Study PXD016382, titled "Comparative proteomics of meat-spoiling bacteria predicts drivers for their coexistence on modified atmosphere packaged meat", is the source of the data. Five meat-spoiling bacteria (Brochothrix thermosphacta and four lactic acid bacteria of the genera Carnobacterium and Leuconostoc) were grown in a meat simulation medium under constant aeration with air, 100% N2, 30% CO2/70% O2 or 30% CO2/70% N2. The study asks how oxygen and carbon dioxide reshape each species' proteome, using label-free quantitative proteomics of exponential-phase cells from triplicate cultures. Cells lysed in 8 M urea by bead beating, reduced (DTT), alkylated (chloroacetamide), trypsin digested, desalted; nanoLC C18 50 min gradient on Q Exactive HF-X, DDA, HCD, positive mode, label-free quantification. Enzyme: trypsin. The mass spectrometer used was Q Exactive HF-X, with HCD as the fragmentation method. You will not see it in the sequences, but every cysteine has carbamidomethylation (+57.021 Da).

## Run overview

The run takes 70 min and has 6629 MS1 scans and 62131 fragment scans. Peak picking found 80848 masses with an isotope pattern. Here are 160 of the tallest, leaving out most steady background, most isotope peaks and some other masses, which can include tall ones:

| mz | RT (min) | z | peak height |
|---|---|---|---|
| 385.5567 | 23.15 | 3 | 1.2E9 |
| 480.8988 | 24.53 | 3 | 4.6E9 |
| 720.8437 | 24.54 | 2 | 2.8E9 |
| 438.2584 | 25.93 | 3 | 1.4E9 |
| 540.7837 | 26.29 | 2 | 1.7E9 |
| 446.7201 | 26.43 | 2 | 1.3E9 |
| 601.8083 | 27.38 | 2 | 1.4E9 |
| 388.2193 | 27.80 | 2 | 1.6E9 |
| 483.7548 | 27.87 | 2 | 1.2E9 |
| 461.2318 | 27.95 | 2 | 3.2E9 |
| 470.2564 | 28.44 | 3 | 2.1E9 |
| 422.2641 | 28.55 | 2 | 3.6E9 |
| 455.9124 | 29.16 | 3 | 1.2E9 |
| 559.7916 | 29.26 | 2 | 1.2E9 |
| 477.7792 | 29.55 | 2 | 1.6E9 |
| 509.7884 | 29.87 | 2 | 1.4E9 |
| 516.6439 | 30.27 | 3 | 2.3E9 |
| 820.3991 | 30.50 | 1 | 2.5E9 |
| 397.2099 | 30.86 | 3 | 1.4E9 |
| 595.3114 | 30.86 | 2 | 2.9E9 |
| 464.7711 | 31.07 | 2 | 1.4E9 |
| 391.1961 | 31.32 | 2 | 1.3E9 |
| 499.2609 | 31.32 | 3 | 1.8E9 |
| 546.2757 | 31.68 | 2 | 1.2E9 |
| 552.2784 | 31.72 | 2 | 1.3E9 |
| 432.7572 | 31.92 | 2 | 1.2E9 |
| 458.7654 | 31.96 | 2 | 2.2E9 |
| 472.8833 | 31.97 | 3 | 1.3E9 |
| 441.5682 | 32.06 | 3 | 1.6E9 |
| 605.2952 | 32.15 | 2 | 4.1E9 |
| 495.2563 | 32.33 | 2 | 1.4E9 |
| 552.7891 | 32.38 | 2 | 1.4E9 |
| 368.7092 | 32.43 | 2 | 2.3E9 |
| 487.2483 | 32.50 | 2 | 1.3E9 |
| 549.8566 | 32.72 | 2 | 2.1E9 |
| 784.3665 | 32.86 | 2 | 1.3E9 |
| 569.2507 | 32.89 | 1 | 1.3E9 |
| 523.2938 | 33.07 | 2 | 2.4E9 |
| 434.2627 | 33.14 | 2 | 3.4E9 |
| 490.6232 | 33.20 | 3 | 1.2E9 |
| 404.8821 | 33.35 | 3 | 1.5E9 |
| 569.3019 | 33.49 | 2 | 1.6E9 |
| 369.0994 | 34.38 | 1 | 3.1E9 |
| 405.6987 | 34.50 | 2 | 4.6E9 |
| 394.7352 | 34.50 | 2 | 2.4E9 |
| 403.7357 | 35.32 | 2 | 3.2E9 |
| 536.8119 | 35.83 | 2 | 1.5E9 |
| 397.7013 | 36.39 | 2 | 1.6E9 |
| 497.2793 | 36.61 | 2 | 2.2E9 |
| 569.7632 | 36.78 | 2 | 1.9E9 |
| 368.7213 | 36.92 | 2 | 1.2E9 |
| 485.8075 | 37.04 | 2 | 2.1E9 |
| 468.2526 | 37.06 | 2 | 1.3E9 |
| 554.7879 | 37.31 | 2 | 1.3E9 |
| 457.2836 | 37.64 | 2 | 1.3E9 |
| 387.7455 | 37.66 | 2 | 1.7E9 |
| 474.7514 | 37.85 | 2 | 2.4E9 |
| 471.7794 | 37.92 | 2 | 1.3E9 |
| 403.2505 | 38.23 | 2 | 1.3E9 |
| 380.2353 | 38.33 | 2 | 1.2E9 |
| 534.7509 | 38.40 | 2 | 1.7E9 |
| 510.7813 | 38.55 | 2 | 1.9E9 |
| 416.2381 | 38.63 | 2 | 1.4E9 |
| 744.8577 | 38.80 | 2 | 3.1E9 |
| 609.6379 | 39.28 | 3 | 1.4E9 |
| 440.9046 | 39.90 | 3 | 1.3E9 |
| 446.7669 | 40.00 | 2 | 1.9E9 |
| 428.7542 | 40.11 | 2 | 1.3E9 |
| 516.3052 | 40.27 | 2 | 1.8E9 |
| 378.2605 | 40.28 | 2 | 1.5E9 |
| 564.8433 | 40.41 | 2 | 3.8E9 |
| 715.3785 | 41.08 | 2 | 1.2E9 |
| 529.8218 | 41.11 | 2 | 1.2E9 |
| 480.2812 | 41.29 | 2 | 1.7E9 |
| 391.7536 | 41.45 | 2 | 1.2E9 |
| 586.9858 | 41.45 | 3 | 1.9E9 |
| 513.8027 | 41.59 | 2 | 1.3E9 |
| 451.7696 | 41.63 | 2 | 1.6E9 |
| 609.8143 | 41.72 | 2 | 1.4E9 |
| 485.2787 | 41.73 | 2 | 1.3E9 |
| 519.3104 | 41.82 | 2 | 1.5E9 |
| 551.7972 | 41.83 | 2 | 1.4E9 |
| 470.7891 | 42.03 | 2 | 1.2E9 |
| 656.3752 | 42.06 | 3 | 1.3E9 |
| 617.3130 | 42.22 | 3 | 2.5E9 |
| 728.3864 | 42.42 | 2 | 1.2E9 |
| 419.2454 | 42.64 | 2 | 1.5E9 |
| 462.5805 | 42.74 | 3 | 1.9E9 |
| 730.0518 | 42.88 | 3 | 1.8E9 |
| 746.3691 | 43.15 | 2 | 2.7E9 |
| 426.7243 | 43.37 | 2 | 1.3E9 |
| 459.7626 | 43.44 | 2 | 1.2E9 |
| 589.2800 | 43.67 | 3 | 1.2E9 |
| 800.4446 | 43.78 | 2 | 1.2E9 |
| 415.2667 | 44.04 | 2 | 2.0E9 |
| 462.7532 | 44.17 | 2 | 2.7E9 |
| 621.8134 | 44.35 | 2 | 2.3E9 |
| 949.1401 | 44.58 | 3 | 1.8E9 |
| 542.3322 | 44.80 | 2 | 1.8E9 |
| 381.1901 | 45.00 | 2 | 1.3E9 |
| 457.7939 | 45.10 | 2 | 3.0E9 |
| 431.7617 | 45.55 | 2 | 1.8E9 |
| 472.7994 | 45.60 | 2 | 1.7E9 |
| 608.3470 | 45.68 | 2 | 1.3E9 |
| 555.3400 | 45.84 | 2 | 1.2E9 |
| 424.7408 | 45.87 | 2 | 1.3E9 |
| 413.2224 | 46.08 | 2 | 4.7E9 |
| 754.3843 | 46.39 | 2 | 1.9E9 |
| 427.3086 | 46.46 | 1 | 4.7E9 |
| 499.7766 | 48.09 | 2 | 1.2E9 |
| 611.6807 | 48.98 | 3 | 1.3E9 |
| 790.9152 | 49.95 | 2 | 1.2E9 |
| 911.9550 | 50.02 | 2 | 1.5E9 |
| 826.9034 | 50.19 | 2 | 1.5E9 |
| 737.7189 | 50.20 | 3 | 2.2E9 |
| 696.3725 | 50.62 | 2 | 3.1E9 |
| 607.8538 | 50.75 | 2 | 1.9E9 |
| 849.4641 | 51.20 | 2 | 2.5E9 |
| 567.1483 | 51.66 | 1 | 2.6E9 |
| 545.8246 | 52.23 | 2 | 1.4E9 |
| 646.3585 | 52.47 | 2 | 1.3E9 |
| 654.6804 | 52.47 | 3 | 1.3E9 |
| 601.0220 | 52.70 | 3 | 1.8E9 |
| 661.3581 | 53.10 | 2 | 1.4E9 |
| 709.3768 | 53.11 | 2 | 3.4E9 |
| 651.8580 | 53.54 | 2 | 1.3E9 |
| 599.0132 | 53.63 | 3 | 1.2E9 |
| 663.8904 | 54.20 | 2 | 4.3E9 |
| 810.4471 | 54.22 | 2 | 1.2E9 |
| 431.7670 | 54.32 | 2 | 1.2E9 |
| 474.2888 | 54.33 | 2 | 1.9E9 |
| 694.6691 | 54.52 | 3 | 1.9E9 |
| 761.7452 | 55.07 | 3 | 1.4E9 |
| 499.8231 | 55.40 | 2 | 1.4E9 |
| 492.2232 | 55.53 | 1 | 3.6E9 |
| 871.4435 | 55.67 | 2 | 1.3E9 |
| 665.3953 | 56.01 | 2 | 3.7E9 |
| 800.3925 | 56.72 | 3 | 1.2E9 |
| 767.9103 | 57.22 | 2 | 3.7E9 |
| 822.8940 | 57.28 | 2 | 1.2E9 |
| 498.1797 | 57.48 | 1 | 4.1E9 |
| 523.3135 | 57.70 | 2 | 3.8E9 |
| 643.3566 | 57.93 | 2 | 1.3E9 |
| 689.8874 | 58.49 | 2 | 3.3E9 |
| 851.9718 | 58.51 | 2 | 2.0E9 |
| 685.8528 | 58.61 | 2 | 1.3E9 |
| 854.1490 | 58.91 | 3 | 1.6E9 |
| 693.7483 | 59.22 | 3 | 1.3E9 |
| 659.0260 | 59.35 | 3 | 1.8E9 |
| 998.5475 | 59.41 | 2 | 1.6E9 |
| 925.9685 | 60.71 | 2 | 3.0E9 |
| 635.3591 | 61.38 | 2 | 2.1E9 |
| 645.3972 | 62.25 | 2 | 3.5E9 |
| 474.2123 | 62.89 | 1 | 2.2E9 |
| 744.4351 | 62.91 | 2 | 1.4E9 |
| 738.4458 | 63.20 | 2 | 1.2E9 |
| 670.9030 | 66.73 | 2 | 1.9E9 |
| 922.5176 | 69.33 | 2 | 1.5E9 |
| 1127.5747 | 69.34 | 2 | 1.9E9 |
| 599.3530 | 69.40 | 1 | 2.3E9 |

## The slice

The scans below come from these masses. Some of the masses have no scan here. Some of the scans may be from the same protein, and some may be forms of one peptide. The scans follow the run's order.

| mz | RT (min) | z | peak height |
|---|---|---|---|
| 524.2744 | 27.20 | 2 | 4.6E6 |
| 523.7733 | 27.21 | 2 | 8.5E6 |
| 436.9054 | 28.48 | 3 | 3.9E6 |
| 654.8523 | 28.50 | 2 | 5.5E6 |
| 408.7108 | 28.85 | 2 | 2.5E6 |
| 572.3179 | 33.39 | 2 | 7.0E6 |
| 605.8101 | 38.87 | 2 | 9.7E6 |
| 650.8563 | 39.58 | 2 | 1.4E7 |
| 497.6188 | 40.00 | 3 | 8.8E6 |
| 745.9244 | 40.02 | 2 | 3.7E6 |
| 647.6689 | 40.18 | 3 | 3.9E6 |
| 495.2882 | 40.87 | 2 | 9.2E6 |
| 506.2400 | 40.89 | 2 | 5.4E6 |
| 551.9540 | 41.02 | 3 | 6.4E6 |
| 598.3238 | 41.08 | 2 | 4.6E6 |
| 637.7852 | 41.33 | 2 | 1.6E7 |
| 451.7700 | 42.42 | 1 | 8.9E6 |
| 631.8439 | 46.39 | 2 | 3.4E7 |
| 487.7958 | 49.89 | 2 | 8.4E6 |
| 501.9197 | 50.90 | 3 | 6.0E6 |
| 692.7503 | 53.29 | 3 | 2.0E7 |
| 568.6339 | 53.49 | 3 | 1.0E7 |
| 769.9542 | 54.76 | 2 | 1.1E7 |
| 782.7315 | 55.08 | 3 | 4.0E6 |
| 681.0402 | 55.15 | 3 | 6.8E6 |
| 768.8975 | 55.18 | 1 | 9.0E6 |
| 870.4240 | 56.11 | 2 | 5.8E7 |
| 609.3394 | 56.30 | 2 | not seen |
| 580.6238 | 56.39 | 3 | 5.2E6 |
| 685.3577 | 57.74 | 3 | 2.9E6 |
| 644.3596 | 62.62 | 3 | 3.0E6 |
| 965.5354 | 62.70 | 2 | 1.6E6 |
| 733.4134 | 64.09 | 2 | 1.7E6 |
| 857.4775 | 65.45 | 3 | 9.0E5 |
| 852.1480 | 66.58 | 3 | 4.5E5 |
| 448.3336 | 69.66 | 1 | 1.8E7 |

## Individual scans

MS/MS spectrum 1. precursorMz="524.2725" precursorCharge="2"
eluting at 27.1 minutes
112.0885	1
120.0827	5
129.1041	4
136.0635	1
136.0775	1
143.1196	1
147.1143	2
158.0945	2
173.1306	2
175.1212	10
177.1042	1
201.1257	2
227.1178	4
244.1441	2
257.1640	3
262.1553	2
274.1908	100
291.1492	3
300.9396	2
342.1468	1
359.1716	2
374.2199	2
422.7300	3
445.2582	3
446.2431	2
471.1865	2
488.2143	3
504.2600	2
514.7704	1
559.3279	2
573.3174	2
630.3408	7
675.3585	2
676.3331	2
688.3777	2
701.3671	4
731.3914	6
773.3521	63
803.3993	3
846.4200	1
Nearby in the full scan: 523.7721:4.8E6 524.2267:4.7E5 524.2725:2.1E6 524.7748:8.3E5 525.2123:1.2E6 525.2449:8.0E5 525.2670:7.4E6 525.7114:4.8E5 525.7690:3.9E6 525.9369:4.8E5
Ion assignments: immonium R-NH3 112.0885 | y1-NH3 158.0945 | y1 175.1212 | b2-NH3 227.1178 | b2 244.1441 | y2-NH3 257.1640 | y2 274.1908 | b3-NH3 342.1468 | b3 359.1716 | y4 446.2431 | b4-NH3 471.1865 | b4 488.2143 | prec-H2O²⁺ 514.7704 | y5 559.3279 | y6 688.3777 | b7 773.3521 | y7 803.3993
Peptide matches:
1. SRDEIGDVR via the M+1 peak (confidence 0.99)

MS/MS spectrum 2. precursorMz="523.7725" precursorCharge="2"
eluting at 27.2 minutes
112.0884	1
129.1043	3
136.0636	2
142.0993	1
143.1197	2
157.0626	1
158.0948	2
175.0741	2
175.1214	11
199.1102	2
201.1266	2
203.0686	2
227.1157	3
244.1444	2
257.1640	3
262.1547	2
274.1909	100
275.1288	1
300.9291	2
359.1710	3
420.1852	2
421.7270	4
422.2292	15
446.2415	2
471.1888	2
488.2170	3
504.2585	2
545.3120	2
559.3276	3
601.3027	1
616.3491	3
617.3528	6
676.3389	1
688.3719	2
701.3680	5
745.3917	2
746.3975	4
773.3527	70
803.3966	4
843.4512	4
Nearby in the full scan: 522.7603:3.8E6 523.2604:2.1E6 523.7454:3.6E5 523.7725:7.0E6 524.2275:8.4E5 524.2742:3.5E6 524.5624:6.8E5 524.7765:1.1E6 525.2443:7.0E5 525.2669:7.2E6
Ion assignments: immonium R-NH3 112.0884 | y1-NH3 158.0948 | y1 175.1214 | b2-NH3 227.1157 | b2 244.1444 | y2-NH3 257.1640 | y2 274.1909 | b3 359.1710 | y4 446.2415 | b4-NH3 471.1888 | b4 488.2170 | y5 559.3276 | b5 601.3027 | y6 688.3719 | b7 773.3527 | y7 803.3966
Peptide matches:
1. SRDEIGDVR (confidence 0.99)

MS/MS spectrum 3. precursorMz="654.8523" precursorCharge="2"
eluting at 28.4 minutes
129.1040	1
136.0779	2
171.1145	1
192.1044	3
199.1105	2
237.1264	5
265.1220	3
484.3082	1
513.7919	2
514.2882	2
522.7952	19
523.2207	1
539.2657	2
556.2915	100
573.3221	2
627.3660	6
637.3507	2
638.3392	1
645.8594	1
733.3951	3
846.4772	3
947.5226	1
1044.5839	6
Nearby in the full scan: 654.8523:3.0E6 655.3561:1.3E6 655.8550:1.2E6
Ion assignments: y1-H2O 129.1040 | immonium Y 136.0779 | a2 237.1264 | b2 265.1220 | y9-H2O²⁺ 513.7919 | y9²⁺ 522.7952 | y10²⁺ 573.3221 | y6 733.3951 | y7 846.4772 | y8 947.5226 | y9 1044.5839
Peptide matches:
1. YTPTLTENNKK (confidence 0.99)

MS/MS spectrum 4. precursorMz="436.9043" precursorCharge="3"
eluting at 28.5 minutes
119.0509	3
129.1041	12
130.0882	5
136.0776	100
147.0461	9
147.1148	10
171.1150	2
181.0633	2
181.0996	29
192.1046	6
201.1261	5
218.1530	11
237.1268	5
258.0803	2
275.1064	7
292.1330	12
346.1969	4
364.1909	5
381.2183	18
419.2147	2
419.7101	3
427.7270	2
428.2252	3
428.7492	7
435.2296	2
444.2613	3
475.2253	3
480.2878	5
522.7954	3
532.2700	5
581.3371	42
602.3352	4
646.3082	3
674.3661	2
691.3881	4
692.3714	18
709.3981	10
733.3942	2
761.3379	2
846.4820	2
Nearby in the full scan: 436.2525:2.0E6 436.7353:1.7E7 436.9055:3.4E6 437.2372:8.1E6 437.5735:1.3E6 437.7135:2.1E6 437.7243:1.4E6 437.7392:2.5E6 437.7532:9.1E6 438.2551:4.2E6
The same neutral mass as scan 3, in a different charge state and at about the same time. The peaks in common include scan 3's y6, y7 and y9²⁺.
Ion assignments: y1-NH3 130.0882 | immonium Y 136.0776 | y1 147.1148 | a2 237.1268 | y9²⁺ 522.7954 | y6 733.3942 | y7 846.4820
Peptide matches:
1. YTPTLTENNKK (confidence 0.90)

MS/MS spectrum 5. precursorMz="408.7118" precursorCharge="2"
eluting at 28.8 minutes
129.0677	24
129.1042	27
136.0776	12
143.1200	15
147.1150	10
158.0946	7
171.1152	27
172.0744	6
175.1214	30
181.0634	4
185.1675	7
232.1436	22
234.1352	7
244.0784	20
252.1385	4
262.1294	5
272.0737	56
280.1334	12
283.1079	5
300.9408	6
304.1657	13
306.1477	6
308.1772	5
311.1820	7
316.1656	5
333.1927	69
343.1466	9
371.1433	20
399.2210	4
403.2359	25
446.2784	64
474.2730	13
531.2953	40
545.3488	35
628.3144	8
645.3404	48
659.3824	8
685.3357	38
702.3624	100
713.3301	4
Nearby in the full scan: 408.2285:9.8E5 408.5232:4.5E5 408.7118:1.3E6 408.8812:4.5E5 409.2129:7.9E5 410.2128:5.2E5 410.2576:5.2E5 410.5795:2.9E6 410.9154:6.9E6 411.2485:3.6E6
Ion assignments: y1-NH3 158.0946 | y1 175.1214 | y2 232.1436 | a2 244.0784 | b2 272.0737 | y3-NH3 316.1656 | y3 333.1927 | a3 343.1466 | b3 371.1433 | y4 446.2784 | y5 545.3488
Peptide matches:
1. [-17.0265]-QCVITGR (confidence 0.99)

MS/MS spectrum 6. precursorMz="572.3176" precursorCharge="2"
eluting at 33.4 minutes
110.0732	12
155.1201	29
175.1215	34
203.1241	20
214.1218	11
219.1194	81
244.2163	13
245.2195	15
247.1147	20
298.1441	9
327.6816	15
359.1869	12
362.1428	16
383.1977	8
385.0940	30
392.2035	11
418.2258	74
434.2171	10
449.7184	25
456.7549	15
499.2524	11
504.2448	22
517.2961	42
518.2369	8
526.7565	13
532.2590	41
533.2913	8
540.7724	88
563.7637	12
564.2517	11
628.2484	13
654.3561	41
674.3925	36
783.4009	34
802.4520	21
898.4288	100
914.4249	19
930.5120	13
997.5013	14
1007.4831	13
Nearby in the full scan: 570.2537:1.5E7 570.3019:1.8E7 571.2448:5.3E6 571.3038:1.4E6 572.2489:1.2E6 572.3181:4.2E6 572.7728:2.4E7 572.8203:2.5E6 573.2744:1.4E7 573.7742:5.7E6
Ion assignments: y1 175.1215 | b2 214.1218 | y8-H2O²⁺ 456.7549 | y6 674.3925 | y7 802.4520 | y8 930.5120
Peptide matches:
1. VNQQGSELIR (confidence 0.90)
Probable co-eluting peptide: M[+15.9949]VDEHVGWR [z=2] - b2 247.1147 | b3 362.1428 | y3 418.2258 | y4 517.2961 | b5 628.2484 | y5 654.3561 | y6 783.4009 | y7 898.4288 | y8 997.5013

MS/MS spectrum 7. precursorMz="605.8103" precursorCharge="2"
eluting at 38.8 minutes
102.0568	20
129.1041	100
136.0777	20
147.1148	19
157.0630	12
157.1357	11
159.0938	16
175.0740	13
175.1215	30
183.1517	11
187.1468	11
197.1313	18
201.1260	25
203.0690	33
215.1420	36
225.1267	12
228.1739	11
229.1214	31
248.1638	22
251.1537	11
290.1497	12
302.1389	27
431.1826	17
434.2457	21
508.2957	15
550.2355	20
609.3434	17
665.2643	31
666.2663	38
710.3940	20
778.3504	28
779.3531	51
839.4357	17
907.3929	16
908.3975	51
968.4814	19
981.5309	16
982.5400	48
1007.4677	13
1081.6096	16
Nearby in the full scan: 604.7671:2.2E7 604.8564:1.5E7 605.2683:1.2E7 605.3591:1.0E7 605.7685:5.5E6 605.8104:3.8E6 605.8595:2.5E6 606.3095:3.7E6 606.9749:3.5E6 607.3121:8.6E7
Ion assignments: a1 102.0568 | immonium Y 136.0777 | y1 175.1215 | a2 215.1420 | b2-H2O 225.1267 | y3-NH3 434.2457 | y4 508.2957 | y5 609.3434 | y6 710.3940 | y7 839.4357 | y8 968.4814
Peptide matches:
1. ELEETTGYIR (confidence 0.99)
Probable co-eluting peptide: SDVEIDMEDR [z=2] - b2 203.0690 | y2 290.1497 | b3 302.1389 | b4 431.1826 | y4 550.2355 | y5 665.2643 | y6 778.3504 | y7 907.3929

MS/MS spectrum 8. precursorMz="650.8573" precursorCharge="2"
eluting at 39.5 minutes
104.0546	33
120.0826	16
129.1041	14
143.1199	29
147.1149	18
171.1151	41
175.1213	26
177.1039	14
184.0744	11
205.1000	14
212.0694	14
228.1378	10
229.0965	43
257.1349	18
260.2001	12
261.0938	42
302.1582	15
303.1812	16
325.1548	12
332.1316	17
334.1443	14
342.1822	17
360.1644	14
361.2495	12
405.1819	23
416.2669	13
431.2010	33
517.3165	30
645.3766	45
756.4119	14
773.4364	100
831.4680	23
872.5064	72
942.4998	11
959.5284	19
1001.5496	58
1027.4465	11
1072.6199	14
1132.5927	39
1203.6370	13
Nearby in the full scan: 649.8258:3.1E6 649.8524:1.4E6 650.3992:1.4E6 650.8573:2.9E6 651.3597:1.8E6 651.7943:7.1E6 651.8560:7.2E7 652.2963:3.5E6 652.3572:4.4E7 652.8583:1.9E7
Ion assignments: y1-H2O 129.1041 | y1 147.1149 | b2-NH3 212.0694 | b2 229.0965 | y2 260.2001 | b3-NH3 325.1548 | b3 342.1822 | y3 361.2495 | y7 831.4680 | y8-NH3 942.4998 | y8 959.5284 | y9 1072.6199
Peptide matches:
1. NNLQNDQLTLK (confidence 0.99)
Probable co-eluting peptide: VAMEVQQTLQR [z=2] - b2 171.1151 | y1 175.1213 | b3 302.1582 | y2 303.1812 | y3 416.2669 | b4 431.2010 | y4 517.3165 | y5 645.3766 | y6 773.4364 | y7 872.5064 | y8 1001.5496 | y9 1132.5927 | y10 1203.6370

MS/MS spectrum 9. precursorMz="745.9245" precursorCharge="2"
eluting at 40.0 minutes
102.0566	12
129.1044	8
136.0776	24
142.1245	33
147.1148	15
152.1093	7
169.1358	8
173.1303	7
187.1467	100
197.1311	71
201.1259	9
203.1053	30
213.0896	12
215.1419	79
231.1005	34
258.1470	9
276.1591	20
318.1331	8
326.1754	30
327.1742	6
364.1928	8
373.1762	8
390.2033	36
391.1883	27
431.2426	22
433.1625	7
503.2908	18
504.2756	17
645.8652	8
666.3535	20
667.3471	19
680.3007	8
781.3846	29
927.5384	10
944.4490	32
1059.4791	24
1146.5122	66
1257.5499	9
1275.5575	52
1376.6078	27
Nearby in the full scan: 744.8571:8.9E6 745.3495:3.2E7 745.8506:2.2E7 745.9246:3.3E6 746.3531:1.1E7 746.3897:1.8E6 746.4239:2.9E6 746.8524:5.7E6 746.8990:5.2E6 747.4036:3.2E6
Ion assignments: immonium Y 136.0776 | a2 173.1303 | b2 201.1259 | b3 364.1928 | y11²⁺ 645.8652 | y8 927.5384
Peptide matches:
1. TVYVTPDKELVAR (confidence 0.90)

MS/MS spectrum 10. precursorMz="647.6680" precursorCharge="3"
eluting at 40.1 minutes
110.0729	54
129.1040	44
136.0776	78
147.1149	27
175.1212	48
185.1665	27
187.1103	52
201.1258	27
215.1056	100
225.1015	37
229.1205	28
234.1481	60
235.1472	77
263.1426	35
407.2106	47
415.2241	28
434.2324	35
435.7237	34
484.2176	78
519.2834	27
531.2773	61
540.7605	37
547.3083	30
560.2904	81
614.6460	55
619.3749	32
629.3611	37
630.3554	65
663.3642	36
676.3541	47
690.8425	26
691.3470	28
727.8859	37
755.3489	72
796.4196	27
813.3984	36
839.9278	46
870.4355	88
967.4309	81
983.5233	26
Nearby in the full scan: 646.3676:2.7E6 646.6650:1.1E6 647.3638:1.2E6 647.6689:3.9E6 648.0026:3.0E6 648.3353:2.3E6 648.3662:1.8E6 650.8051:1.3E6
Ion assignments: immonium H 110.0729 | immonium Y 136.0776 | y1 175.1212 | a2 235.1472 | b2 263.1426 | y6²⁺ 407.2106 | y7²⁺ 435.7237 | y14³⁺ 531.2773 | y4 547.3083 | y15³⁺ 560.2904 | y16³⁺ 614.6460 | y12²⁺ 663.3642 | y5 676.3541 | y13²⁺ 727.8859 | y14²⁺ 796.4196 | y15²⁺ 839.9278 | y7 870.4355 | y8 983.5233
Peptide matches:
1. VYSHETGLAIGHEQMLR (confidence 0.99)

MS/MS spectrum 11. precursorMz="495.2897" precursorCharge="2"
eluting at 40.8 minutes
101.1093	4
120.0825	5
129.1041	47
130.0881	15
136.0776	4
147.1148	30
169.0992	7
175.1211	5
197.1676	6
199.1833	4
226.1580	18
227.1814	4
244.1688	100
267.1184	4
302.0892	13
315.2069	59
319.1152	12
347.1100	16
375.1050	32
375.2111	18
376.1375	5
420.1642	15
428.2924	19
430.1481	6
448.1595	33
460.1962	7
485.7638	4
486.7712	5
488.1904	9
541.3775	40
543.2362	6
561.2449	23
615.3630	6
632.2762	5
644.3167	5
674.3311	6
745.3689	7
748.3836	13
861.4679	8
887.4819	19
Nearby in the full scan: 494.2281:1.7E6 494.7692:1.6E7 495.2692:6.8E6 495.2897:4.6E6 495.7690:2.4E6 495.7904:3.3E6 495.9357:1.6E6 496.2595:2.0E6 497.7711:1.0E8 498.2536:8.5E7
Ion assignments: a1 101.1093 | y1-H2O 129.1041 | y1-NH3 130.0881 | y1 147.1148 | y3 375.2111 | prec-NH3²⁺ 486.7712 | b5 615.3630 | y6 748.3836 | y7 861.4679
Peptide matches:
1. KIEMLPMK (confidence 0.85)

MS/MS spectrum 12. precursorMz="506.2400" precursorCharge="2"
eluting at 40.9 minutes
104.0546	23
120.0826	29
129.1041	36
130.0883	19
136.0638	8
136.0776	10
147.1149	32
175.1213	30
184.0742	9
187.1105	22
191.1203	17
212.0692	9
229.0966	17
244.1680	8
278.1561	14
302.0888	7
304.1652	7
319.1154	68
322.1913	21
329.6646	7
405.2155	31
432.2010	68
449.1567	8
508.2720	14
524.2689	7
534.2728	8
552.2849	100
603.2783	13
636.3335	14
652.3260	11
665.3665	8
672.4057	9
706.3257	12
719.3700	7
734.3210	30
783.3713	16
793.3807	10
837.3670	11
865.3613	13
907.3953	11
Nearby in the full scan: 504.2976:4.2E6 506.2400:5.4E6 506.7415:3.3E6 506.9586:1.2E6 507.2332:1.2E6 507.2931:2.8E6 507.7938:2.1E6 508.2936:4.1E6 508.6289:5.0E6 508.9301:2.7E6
Ion assignments: immonium M 104.0546 | y1-H2O 129.1041 | y1-NH3 130.0883 | y1 147.1149 | y2 278.1561 | b4 603.2783 | a5 706.3257 | b5 734.3210 | a6 837.3670 | b6 865.3613
Peptide matches:
1. RMEWMMK (confidence 0.95)

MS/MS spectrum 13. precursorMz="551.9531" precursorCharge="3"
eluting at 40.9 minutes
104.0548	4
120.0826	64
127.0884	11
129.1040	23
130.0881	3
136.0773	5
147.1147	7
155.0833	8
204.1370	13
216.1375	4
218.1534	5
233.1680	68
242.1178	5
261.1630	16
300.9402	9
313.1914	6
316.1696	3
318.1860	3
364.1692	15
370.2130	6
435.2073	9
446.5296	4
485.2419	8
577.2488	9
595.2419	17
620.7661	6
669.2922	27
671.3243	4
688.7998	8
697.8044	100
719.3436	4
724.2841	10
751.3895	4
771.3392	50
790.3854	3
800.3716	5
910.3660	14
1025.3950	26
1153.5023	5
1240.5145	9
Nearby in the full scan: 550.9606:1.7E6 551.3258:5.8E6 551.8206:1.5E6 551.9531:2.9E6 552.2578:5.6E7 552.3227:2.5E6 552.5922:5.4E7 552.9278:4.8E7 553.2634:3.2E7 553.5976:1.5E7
Ion assignments: immonium F 120.0826 | immonium Y 136.0773 | b4-H2O 485.2419 | y6 719.3436 | b6 751.3895
Peptide matches:
1. KNYPTFLASEAQER (confidence 0.60)

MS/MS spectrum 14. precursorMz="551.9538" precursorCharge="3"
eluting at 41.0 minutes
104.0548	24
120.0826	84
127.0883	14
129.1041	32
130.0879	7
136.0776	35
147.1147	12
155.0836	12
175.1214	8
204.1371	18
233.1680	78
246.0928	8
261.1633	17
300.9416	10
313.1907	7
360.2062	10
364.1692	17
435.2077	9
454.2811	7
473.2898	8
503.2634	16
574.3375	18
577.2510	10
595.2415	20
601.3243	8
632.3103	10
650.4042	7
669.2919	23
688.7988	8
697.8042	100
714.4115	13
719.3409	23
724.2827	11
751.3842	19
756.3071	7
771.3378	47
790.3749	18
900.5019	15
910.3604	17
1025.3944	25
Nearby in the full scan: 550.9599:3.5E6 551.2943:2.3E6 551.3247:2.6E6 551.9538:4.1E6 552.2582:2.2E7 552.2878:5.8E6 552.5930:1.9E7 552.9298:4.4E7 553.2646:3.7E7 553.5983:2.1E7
Ion assignments: immonium F 120.0826 | immonium Y 136.0776 | y1 175.1214 | b4 503.2634 | y5 632.3103 | y6 719.3409 | b6 751.3842 | y7 790.3749
Peptide matches:
1. KNYPTFLASEAQER (confidence 0.90)

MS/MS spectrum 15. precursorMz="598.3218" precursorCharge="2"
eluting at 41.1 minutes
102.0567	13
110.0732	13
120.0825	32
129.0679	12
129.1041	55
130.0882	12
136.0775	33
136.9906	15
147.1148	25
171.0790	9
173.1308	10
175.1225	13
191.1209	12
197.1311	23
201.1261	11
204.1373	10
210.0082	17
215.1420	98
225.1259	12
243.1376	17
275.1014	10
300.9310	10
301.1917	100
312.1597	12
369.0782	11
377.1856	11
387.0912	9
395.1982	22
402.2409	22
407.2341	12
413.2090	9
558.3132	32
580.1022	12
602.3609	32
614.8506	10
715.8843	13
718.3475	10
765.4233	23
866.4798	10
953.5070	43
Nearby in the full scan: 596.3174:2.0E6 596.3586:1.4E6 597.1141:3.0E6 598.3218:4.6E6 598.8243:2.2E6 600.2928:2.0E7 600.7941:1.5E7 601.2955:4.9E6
Ion assignments: a1 102.0567 | y1-H2O 129.1041 | y1-NH3 130.0882 | immonium Y 136.0775 | y1 147.1148 | int. IS-CO 173.1308 | int. IS 201.1261 | y2 204.1373 | a2 215.1420 | b2-H2O 225.1259 | b2 243.1376 | y3 301.1917 | b3-H2O 312.1597 | y4 402.2409 | b4-H2O 413.2090 | y6 602.3609 | y7 765.4233 | y8 866.4798 | y9 953.5070
Peptide matches:
1. EISTYSLTPGK (confidence 0.99)

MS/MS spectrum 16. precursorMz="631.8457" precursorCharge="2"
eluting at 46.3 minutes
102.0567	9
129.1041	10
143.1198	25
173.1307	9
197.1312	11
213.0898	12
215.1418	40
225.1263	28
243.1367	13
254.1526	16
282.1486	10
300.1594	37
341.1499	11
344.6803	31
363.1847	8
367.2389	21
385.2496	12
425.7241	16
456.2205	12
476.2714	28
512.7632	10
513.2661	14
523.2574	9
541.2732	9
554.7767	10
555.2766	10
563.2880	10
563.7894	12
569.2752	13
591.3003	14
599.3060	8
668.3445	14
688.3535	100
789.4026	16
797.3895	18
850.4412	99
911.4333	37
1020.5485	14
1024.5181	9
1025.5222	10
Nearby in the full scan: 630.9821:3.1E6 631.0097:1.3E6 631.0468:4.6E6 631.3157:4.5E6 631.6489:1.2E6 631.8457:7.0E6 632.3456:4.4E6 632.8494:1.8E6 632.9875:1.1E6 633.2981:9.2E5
Ion assignments: a1 102.0567 | y1-H2O 129.1041 | a2 215.1418 | b2-H2O 225.1263 | b2 243.1367 | b3-H2O 282.1486 | b3 300.1594 | int. PNE 341.1499 | y7²⁺ 425.7241 | y7 850.4412 | y9 1020.5485
Peptide matches:
1. ELGIPNESIYK (confidence 0.90)

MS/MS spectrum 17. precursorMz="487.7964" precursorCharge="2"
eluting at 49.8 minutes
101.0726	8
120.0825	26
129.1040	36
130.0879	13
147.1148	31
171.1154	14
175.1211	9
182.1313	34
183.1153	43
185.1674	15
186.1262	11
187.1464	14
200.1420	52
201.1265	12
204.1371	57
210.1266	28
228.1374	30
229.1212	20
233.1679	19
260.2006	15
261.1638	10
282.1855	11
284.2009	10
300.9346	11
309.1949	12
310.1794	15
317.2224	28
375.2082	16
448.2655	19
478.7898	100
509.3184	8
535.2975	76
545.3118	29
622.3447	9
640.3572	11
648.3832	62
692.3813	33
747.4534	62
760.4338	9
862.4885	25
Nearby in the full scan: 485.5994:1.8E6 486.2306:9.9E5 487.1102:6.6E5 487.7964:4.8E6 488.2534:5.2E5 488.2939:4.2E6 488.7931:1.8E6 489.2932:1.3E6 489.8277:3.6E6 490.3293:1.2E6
Ion assignments: a1 101.0726 | y1-H2O 129.1040 | y1-NH3 130.0879 | y1 147.1148 | int. LG 171.1154 | int. LS-H2O 183.1153 | y2-H2O 186.1262 | a2 200.1420 | int. LS 201.1265 | y2 204.1371 | b2-H2O 210.1266 | b2 228.1374 | b3-H2O 309.1949 | b3-NH3 310.1794 | y3 317.2224 | y4 448.2655 | prec-H2O²⁺ 478.7898 | b5-H2O 509.3184 | y5 535.2975 | b6-H2O 640.3572 | y6 648.3832 | y7 747.4534
Peptide matches:
1. QVVLSMLGK (confidence 0.99)

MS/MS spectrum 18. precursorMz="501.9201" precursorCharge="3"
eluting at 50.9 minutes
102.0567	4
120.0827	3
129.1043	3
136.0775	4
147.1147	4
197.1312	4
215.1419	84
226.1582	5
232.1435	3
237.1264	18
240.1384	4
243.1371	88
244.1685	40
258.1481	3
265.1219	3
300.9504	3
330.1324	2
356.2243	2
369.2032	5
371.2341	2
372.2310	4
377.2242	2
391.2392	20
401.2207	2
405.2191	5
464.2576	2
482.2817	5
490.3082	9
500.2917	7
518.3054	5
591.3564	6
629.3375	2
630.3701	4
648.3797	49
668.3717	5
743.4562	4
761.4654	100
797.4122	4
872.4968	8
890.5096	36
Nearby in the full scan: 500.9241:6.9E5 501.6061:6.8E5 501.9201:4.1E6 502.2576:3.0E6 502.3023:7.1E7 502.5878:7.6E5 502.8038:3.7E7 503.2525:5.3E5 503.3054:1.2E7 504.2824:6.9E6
Ion assignments: immonium E 102.0567 | immonium Y 136.0775 | y2 232.1435 | a2 237.1264 | b2 265.1219 | y3 369.2032 | y5 668.3717 | y6 797.4122
Peptide matches:
1. TYEEALEWIHGR (confidence 0.90)

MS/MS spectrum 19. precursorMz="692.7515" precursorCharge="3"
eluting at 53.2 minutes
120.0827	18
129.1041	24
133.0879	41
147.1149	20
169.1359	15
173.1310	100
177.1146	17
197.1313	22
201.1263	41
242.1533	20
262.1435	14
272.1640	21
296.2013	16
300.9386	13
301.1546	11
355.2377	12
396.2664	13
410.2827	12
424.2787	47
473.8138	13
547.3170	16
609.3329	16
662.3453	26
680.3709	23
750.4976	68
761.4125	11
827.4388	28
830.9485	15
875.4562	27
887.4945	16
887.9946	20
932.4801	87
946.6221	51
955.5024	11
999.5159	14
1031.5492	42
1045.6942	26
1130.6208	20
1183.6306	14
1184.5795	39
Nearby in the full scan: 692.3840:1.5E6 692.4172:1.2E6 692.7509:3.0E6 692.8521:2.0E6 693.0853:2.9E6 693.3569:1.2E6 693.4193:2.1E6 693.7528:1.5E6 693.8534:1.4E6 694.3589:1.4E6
Ion assignments: y1-H2O 129.1041 | y1 147.1149 | int. PV-CO 169.1359 | int. PV 197.1313 | b3 242.1533 | int. PVV 296.2013 | b4 355.2377 | int. IKPG 396.2664 | b9²⁺ 424.2787 | b10²⁺ 473.8138 | y5 547.3170 | y6 662.3453 | b8 750.4976 | y7 761.4125 | y8 875.4562 | y9 932.4801 | b10 946.6221 | y10 1031.5492 | b11 1045.6942 | y11 1130.6208
Peptide matches:
1. AGIIKPGIPVVVGNVDSEALK (confidence 0.99)
Probable co-eluting peptide: SLNNQFASFIDK [z=2] - b2 201.1263 | y2 262.1435 | y5 609.3329 | y6 680.3709 | y7 827.4388 | y8 955.5024

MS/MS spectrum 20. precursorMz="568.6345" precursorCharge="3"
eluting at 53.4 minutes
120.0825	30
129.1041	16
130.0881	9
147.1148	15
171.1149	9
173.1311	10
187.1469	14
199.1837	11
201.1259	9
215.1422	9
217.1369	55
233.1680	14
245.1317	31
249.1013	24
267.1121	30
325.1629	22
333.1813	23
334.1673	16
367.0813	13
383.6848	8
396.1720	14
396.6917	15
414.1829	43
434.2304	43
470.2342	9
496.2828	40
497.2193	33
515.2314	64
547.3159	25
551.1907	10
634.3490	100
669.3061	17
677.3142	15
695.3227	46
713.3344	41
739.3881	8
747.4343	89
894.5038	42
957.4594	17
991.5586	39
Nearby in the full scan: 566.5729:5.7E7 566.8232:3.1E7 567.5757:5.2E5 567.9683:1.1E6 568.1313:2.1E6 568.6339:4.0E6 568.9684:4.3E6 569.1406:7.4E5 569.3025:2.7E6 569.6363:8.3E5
Ion assignments: immonium F 120.0825 | y1-H2O 129.1041 | y1-NH3 130.0881 | y1 147.1148 | int. LS-CO 173.1311 | int. LT-CO 187.1469 | int. LS 201.1259 | int. LT 215.1422 | int. PF-CO 217.1369 | int. PF 245.1317 | b2-H2O 249.1013 | b2 267.1121 | y3 333.1813 | b3-H2O 396.1720 | b7-H2O²⁺ 396.6917 | b3 414.1829 | y4 434.2304 | y9²⁺ 496.2828 | b4-H2O 497.2193 | b4 515.2314 | y5 547.3159 | y6 634.3490 | b6-H2O 695.3227 | b6 713.3344 | y7 747.4343 | y8 894.5038 | b8 957.4594 | y9 991.5586
Peptide matches:
1. EHFTPTPFLSLTGEK (confidence 0.99)

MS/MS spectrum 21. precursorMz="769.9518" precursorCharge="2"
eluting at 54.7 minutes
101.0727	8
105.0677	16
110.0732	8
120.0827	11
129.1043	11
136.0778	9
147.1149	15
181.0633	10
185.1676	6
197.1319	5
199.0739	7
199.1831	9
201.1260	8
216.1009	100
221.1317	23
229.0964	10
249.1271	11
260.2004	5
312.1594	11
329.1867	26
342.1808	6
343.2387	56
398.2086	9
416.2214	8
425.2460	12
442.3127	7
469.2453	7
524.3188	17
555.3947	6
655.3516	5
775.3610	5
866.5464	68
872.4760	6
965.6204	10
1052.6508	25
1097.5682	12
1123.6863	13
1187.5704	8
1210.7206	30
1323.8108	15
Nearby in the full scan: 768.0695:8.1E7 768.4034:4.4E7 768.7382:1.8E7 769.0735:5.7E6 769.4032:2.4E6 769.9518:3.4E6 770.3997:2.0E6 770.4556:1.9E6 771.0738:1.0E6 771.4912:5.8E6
Ion assignments: immonium Q 101.0727 | y1-H2O 129.1043 | y1 147.1149 | int. VP 197.1319 | b2-NH3 199.0739 | int. LS 201.1260 | b2 216.1009 | b3-NH3 312.1594 | b3 329.1867 | y3 343.2387 | b4-H2O 398.2086 | b4 416.2214 | int. PVDL 425.2460 | y4 442.3127 | b5-H2O 469.2453 | int. PVDLV 524.3188 | y5 555.3947 | b7-H2O 655.3516 | y8 866.5464 | y9 965.6204 | y10 1052.6508 | y11 1123.6863 | y12 1210.7206 | y13 1323.8108
Peptide matches:
1. SQLSASVPVDLVPVK (confidence 0.99)

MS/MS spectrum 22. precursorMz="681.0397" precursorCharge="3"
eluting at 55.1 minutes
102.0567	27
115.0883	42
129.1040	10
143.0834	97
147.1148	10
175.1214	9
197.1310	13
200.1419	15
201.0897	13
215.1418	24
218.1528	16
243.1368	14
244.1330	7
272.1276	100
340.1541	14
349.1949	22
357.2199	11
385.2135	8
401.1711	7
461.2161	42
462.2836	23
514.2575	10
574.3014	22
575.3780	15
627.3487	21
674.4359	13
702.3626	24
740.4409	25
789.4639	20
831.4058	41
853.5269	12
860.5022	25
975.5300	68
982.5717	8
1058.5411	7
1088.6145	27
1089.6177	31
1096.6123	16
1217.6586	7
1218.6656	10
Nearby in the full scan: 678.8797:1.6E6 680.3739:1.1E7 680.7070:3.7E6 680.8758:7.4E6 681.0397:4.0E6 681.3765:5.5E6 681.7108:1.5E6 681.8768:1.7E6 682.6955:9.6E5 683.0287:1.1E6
Ion assignments: immonium E 102.0567 | y1 175.1214 | y4 461.2161 | y5 574.3014 | b6 627.3487 | y6 702.3626 | b7 740.4409 | y7 831.4058 | b8 853.5269 | b9 982.5717 | y9 1058.5411 | b10 1096.6123
Peptide matches:
1. KQLEGAILENIEQIGNDR via the M+1 peak (confidence 0.99)

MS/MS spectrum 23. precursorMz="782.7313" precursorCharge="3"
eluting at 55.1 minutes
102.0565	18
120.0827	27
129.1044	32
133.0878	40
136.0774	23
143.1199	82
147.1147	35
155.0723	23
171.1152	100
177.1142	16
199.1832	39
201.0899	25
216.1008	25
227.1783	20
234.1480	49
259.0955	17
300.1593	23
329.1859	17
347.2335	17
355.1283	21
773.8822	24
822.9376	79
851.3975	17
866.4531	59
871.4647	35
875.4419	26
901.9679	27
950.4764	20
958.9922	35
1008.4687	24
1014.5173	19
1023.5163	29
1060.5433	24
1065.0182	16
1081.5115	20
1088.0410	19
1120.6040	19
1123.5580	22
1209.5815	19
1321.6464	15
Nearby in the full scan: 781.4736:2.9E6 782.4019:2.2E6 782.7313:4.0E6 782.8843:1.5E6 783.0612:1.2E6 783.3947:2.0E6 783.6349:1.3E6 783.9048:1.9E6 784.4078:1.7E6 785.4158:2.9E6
Ion assignments: immonium E 102.0565 | immonium F 120.0827 | y1-H2O 129.1044 | immonium Y 136.0774 | a2 143.1199 | y1 147.1147 | b2 171.1152 | int. LL-CO 199.1832 | int. AE 201.0899 | int. LL 227.1783 | y2 234.1480 | int. EE 259.0955 | b3 300.1593 | y5²⁺ 329.1859 | y3 347.2335 | y13²⁺ 822.9376 | y14²⁺ 866.4531 | y15²⁺ 901.9679 | y16-NH3²⁺ 950.4764 | y16²⁺ 958.9922 | y17-H2O²⁺ 1014.5173 | y17²⁺ 1023.5163 | y18²⁺ 1088.0410 | y19²⁺ 1123.5580 | y10 1321.6464
Peptide matches:
1. VAEENASPLLCFNKDYFISK via the M+1 peak (confidence 0.99)

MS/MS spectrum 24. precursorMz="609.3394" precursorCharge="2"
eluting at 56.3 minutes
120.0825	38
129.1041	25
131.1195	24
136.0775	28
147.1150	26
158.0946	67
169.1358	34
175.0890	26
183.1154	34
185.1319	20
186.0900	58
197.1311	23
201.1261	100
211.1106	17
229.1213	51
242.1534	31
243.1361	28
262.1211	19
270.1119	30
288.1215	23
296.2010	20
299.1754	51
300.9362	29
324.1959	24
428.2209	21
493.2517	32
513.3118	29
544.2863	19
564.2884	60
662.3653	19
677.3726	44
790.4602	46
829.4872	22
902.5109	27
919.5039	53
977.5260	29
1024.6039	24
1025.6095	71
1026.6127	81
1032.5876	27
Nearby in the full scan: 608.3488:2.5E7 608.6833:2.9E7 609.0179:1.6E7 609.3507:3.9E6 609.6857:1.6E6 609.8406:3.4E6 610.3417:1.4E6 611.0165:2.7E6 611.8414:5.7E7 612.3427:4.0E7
Ion assignments: y1-H2O 129.1041 | y1 147.1150 | a2 158.0946 | int. AL 185.1319 | b2 186.0900 | y2-NH3 201.1261 | int. IAG 242.1534 | int. LE 243.1361 | b3 299.1754 | b4 428.2209 | y5 493.2517 | y6 564.2884 | y7 677.3726 | y8 790.4602 | y9 919.5039 | y10 1032.5876
Peptide matches:
1. NALELIAGSMAK (confidence 0.99)

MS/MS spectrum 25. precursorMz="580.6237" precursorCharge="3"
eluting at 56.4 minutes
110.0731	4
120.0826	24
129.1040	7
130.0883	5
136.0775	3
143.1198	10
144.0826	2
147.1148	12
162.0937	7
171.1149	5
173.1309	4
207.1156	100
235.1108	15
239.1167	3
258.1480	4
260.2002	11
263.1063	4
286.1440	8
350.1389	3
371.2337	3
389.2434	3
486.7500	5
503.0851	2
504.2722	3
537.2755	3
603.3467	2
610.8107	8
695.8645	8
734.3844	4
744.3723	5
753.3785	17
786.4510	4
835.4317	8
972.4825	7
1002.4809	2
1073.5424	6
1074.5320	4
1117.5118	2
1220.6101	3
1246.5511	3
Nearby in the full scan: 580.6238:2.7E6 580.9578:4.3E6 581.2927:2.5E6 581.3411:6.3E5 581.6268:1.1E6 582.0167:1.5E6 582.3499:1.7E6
Ion assignments: immonium H 110.0731 | immonium F 120.0826 | y1-H2O 129.1040 | y1-NH3 130.0883 | int. GI-CO 143.1198 | y1 147.1148 | int. GI 171.1149 | a2 207.1156 | b2 235.1108 | int. TH 239.1167 | y2 260.2002 | int. FD 263.1063 | int. DGI 286.1440 | b3 350.1389 | y3-H2O 371.2337 | y3 389.2434 | y8²⁺ 486.7500 | y4 504.2722 | y9²⁺ 537.2755 | y5 603.3467 | y10²⁺ 610.8107 | y12²⁺ 695.8645 | y6 734.3844 | y13-H2O²⁺ 744.3723 | y13²⁺ 753.3785 | y7 835.4317 | y9 1073.5424 | y10 1220.6101
Peptide matches:
1. SFDGIFTHTMVDELK (confidence 0.99)

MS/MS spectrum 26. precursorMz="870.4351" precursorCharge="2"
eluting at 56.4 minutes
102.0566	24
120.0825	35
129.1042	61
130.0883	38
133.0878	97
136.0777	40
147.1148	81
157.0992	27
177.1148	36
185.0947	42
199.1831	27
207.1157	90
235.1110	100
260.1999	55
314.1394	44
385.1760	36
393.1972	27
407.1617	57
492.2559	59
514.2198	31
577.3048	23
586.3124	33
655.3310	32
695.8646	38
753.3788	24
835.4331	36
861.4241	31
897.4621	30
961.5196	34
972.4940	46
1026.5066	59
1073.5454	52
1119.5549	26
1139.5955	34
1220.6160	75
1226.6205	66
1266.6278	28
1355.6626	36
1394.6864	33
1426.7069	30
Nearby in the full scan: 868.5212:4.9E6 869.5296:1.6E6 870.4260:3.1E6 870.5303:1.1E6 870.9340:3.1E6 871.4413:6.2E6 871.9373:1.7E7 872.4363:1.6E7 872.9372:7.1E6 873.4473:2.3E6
The same neutral mass as scan 25, at another charge and at about the same time. The peaks in common include that scan's b2, y1, y2, y7, y9, y10, y12²⁺ and y13²⁺.
Ion assignments: immonium E 102.0566 | immonium F 120.0825 | y1-H2O 129.1042 | y1-NH3 130.0883 | y1 147.1148 | a2 207.1157 | b2 235.1110 | y2 260.1999 | b4 407.1617 | y5-NH3 586.3124 | y12²⁺ 695.8646 | y13²⁺ 753.3788 | y7 835.4331 | prec-H2O²⁺ 861.4241 | y8 972.4940 | y9 1073.5454 | y10 1220.6160
Peptide matches:
1. SFDGIFTHTMVDELK (confidence 0.99)
Probable co-eluting peptide: SPEAESLEELYVMSR [z=2] - b2 185.0947 | b3 314.1394 | b4 385.1760 | y3 393.1972 | b5 514.2198 | y5 655.3310 | y7 897.4621 | y8 1026.5066 | y9 1139.5955 | y10 1226.6205 | y11 1355.6626 | y12 1426.7069

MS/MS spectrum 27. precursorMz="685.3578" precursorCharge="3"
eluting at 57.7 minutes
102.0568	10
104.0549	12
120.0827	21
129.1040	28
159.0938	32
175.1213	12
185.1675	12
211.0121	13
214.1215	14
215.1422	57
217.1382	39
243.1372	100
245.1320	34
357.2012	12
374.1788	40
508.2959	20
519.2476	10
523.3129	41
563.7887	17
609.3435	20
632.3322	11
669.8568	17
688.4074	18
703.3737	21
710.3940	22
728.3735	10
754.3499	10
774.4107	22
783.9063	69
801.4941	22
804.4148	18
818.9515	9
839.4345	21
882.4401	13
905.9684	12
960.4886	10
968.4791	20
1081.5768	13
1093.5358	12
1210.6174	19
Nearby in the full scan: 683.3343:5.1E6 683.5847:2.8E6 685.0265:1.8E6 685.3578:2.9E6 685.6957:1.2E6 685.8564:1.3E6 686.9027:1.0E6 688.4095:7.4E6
Ion assignments: immonium E 102.0568 | immonium M 104.0549 | y1 175.1213 | a2 215.1422 | b2 243.1372 | int. PMK 357.2012 | b3 374.1788 | y4 508.2959 | y5 609.3435 | y11²⁺ 669.8568 | y6 710.3940 | int. PMKELE 728.3735 | y13²⁺ 783.9063 | y7 839.4345 | y15²⁺ 905.9684 | y8 968.4791 | y9 1081.5768 | y10 1210.6174
Peptide matches:
1. IEMLPMKELEETTGYIR via the M+1 peak (confidence 0.99)

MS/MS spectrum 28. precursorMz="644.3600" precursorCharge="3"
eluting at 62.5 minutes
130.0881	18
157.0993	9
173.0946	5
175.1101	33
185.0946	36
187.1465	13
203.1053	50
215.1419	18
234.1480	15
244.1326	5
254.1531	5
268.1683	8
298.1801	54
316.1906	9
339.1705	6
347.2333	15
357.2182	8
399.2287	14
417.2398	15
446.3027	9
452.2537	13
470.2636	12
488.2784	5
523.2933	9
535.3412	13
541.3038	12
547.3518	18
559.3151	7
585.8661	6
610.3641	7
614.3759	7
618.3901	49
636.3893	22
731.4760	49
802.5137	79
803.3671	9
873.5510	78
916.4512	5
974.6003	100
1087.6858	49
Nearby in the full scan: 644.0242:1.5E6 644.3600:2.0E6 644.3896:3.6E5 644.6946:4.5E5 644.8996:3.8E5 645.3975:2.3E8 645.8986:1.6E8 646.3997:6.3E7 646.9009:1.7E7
Ion assignments: y1-NH3 130.0881 | y7 803.3671 | y8 916.4512
Peptide matches:
1. KLFPSLSQLLDAYYSGK via the M+1 peak (confidence 0.55)

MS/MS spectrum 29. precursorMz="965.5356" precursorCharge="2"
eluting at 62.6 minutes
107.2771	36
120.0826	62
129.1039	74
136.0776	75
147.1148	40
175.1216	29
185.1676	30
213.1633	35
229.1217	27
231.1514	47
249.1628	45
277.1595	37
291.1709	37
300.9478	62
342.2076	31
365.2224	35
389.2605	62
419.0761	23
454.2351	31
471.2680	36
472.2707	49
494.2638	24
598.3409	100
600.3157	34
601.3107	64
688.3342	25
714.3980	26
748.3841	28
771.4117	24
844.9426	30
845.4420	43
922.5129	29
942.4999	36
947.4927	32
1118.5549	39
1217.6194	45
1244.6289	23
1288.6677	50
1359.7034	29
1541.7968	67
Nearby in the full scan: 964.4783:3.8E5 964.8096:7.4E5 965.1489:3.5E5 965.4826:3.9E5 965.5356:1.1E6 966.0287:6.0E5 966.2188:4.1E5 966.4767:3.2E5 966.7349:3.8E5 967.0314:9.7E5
Ion assignments: immonium F 120.0826 | y1-H2O 129.1039 | immonium Y 136.0776 | y1 147.1148 | y3 291.1709 | int. LLD 342.2076 | b3 389.2605 | y4 454.2351 | y6 688.3342 | y14²⁺ 771.4117 | y15²⁺ 844.9426 | y15²⁺ 13C 845.4420 | y11 1244.6289 | y14 1541.7968
Peptide matches:
1. KLFPSLSQLLDAYYSGK (confidence 0.90)

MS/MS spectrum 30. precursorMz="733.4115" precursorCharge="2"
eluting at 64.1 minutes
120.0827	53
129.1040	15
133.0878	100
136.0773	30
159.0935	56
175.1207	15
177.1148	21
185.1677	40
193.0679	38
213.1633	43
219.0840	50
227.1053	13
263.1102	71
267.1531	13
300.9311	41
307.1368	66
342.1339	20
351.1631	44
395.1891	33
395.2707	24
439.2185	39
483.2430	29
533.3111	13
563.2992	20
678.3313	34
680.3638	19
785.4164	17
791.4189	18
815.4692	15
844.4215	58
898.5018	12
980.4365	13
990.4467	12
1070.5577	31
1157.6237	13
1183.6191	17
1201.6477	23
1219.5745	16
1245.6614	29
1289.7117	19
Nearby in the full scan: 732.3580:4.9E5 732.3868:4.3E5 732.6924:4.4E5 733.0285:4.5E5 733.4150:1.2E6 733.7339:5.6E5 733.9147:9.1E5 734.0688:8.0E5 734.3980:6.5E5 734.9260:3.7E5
Ion assignments: none made
Peptide matches: no peptide assigned

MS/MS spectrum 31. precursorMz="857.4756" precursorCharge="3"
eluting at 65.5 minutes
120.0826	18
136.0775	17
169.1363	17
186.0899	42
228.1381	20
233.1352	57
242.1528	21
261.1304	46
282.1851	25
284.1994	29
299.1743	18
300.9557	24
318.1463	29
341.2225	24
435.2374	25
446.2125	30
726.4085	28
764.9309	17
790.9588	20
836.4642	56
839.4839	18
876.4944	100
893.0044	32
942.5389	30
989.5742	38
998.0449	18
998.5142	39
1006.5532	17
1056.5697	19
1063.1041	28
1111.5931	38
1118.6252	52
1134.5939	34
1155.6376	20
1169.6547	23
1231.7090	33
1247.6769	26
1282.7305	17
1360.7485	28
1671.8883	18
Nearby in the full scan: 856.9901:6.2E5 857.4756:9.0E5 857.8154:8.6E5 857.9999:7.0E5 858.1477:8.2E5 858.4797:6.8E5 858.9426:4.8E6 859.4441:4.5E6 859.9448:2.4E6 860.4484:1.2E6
Ion assignments: immonium F 120.0826 | immonium Y 136.0775 | a2 233.1352 | b2 261.1304 | int. LGQ 299.1743 | b3 318.1463 | int. LQV 341.2225 | y3 435.2374 | b4 446.2125 | y14²⁺ 836.4642 | y15²⁺ 893.0044 | y16²⁺ 942.5389 | y17-NH3²⁺ 998.0449 | y8 998.5142 | y17²⁺ 1006.5532 | y18²⁺ 1063.1041 | y9 1111.5931 | y19-NH3²⁺ 1118.6252 | y20²⁺ 1155.6376 | b12-CH4SO 1282.7305 | y14 1671.8883
Peptide matches:
1. M[+15.9949]LGQLQVLPNVHLILTSFDYPR (confidence 0.90)
Probable co-eluting peptide: GLLAELEIPIYNEIK [z=2] - b3 284.1994 | b7 726.4085 | y7 876.4944 | y8 989.5742 | y10 1231.7090 | y11 1360.7485

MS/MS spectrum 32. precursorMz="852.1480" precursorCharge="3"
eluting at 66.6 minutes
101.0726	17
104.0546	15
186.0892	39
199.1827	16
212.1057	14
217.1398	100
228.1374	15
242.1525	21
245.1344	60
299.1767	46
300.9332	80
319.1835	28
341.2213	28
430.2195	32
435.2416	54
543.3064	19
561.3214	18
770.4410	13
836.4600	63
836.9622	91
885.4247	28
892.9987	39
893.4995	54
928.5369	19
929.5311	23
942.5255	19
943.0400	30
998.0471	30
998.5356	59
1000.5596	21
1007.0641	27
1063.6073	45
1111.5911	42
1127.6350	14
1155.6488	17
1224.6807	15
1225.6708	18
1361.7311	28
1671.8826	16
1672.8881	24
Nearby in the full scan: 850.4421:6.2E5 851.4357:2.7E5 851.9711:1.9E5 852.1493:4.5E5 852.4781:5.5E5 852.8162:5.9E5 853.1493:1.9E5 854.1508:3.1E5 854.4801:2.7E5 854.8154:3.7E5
Relative to scan 31, this peptide measures about 15.98 Da lighter. Shared peaks include that scan's y3, y9, y14, y14²⁺, y15²⁺, y16²⁺ and y20²⁺. Moved by the same mass: scan 31's b4 to 430.2195.
Ion assignments: immonium Q 101.0726 | immonium M 104.0546 | int. GQ 186.0892 | int. PN 212.1057 | a2 217.1398 | int. QV 228.1374 | int. QL 242.1525 | b2 245.1344 | int. LGQ 299.1767 | int. LQV 341.2213 | b4 430.2195 | y3 435.2416 | b5 543.3064 | int. PNVHL 561.3214 | b14-NH3²⁺ 770.4410 | y14²⁺ 836.4600 | y14²⁺ 13C 836.9622 | y7 885.4247 | y15²⁺ 892.9987 | y15²⁺ 13C 893.4995 | b17²⁺ 929.5311 | y16²⁺ 942.5255 | y17-NH3²⁺ 998.0471 | y9 1111.5911 | y20²⁺ 1155.6488 | y10 1224.6807 | y11 1361.7311 | y14 1671.8826 | y14 13C 1672.8881
Peptide matches:
1. MLGQLQVLPNVHLILTSFDYPR (confidence 0.99)

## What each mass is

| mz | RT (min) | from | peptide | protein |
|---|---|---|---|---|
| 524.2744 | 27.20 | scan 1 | SRDEIGDVR via the M+1 peak | rqcH |
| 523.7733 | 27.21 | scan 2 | SRDEIGDVR | rqcH |
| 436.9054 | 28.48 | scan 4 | YTPTLTENNKK | rqcH |
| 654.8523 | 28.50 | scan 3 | YTPTLTENNKK | rqcH |
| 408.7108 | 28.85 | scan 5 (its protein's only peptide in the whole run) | [-17.0265]-QCVITGR | rpmB (rests on one peptide) |
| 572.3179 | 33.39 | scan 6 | VNQQGSELIR | rqcH |
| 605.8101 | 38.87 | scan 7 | ELEETTGYIR | ybaK |
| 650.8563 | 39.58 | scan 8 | NNLQNDQLTLK | rqcH |
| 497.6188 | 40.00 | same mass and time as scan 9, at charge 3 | TVYVTPDKELVAR | rqcH |
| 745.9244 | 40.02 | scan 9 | TVYVTPDKELVAR | rqcH |
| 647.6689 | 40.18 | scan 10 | VYSHETGLAIGHEQMLR | Dihydrofolate synthase/folylpolyglutamate synthase (A0AAW9K7N2) |
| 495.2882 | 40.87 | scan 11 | KIEMLPMK | ybaK |
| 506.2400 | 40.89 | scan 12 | RMEWMMK | Dihydrofolate synthase/folylpolyglutamate synthase (A0AAW9K7N2) |
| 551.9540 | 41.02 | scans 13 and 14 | KNYPTFLASEAQER | ybaK |
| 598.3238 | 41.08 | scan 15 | EISTYSLTPGK | PTS fructose IIA subunit family protein (A0AAW9JUC9) |
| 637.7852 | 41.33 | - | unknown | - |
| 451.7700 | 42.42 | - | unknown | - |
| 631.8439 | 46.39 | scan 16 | ELGIPNESIYK | ybaK |
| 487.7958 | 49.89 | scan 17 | QVVLSMLGK | Dihydrofolate synthase/folylpolyglutamate synthase (A0AAW9K7N2) |
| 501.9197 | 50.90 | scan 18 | TYEEALEWIHGR | Dihydrofolate synthase/folylpolyglutamate synthase (A0AAW9K7N2) |
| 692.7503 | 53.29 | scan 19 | AGIIKPGIPVVVGNVDSEALK | Dihydrofolate synthase/folylpolyglutamate synthase (A0AAW9K7N2) |
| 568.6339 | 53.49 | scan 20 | EHFTPTPFLSLTGEK | rqcH |
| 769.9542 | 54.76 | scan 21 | SQLSASVPVDLVPVK | rqcH |
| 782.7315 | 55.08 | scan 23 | VAEENASPLLCFNKDYFISK via the M+1 peak | Dihydrofolate synthase/folylpolyglutamate synthase (A0AAW9K7N2) |
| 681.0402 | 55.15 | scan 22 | KQLEGAILENIEQIGNDR via the M+1 peak | rqcH |
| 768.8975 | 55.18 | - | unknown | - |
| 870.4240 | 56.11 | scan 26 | SFDGIFTHTMVDELK | rqcH |
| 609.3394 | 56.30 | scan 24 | NALELIAGSMAK | PTS fructose IIA subunit family protein (A0AAW9JUC9) |
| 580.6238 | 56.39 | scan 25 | SFDGIFTHTMVDELK | rqcH |
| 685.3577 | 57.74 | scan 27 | IEMLPMKELEETTGYIR via the M+1 peak | ybaK |
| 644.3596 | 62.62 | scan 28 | KLFPSLSQLLDAYYSGK via the M+1 peak (uncertain) | rqcH, if the peptide is right |
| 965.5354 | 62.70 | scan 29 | KLFPSLSQLLDAYYSGK | rqcH |
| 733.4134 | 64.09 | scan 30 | unknown | - |
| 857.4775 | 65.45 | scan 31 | M[+15.9949]LGQLQVLPNVHLILTSFDYPR | Dihydrofolate synthase/folylpolyglutamate synthase (A0AAW9K7N2) |
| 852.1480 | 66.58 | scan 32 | MLGQLQVLPNVHLILTSFDYPR | Dihydrofolate synthase/folylpolyglutamate synthase (A0AAW9K7N2) |
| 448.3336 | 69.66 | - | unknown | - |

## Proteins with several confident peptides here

- Scans 1, 2, 3, 4, 6, 8, 9, 20, 21, 22, 25, 26 and 29: 10 peptides of Rqc2 homolog RqcH (rqcH, A0AAW9JNA7). These scans cover residues 2-16, 81-98, 106-114, 239-281, 287-296, 464-474, 518-532 and 552-564 of its 569 residues. Scan 28 may belong here too.
- Scans 7, 11, 14, 16 and 27: 5 peptides of Cys-tRNA(Pro)/Cys-tRNA(Cys) deacylase (ybaK, A0AAW9K1J4). These scans cover residues 42-52, 87-104 and 114-127 of its 164 residues. Scan 13 may belong here too.
- Scans 10, 12, 17, 18, 19, 23, 31 and 32: 7 peptides of Dihydrofolate synthase/folylpolyglutamate synthase (RAK27_16295, A0AAW9K7N2). These scans cover residues 4-15, 26-32, 187-207, 212-231, 253-261, 276-292 and 354-375 of its 435 residues.
- Scans 15 and 24: 2 peptides of PTS fructose IIA subunit family protein (RAK27_00280, A0AAW9JUC9). These scans cover residues 18-40 of its 138 residues.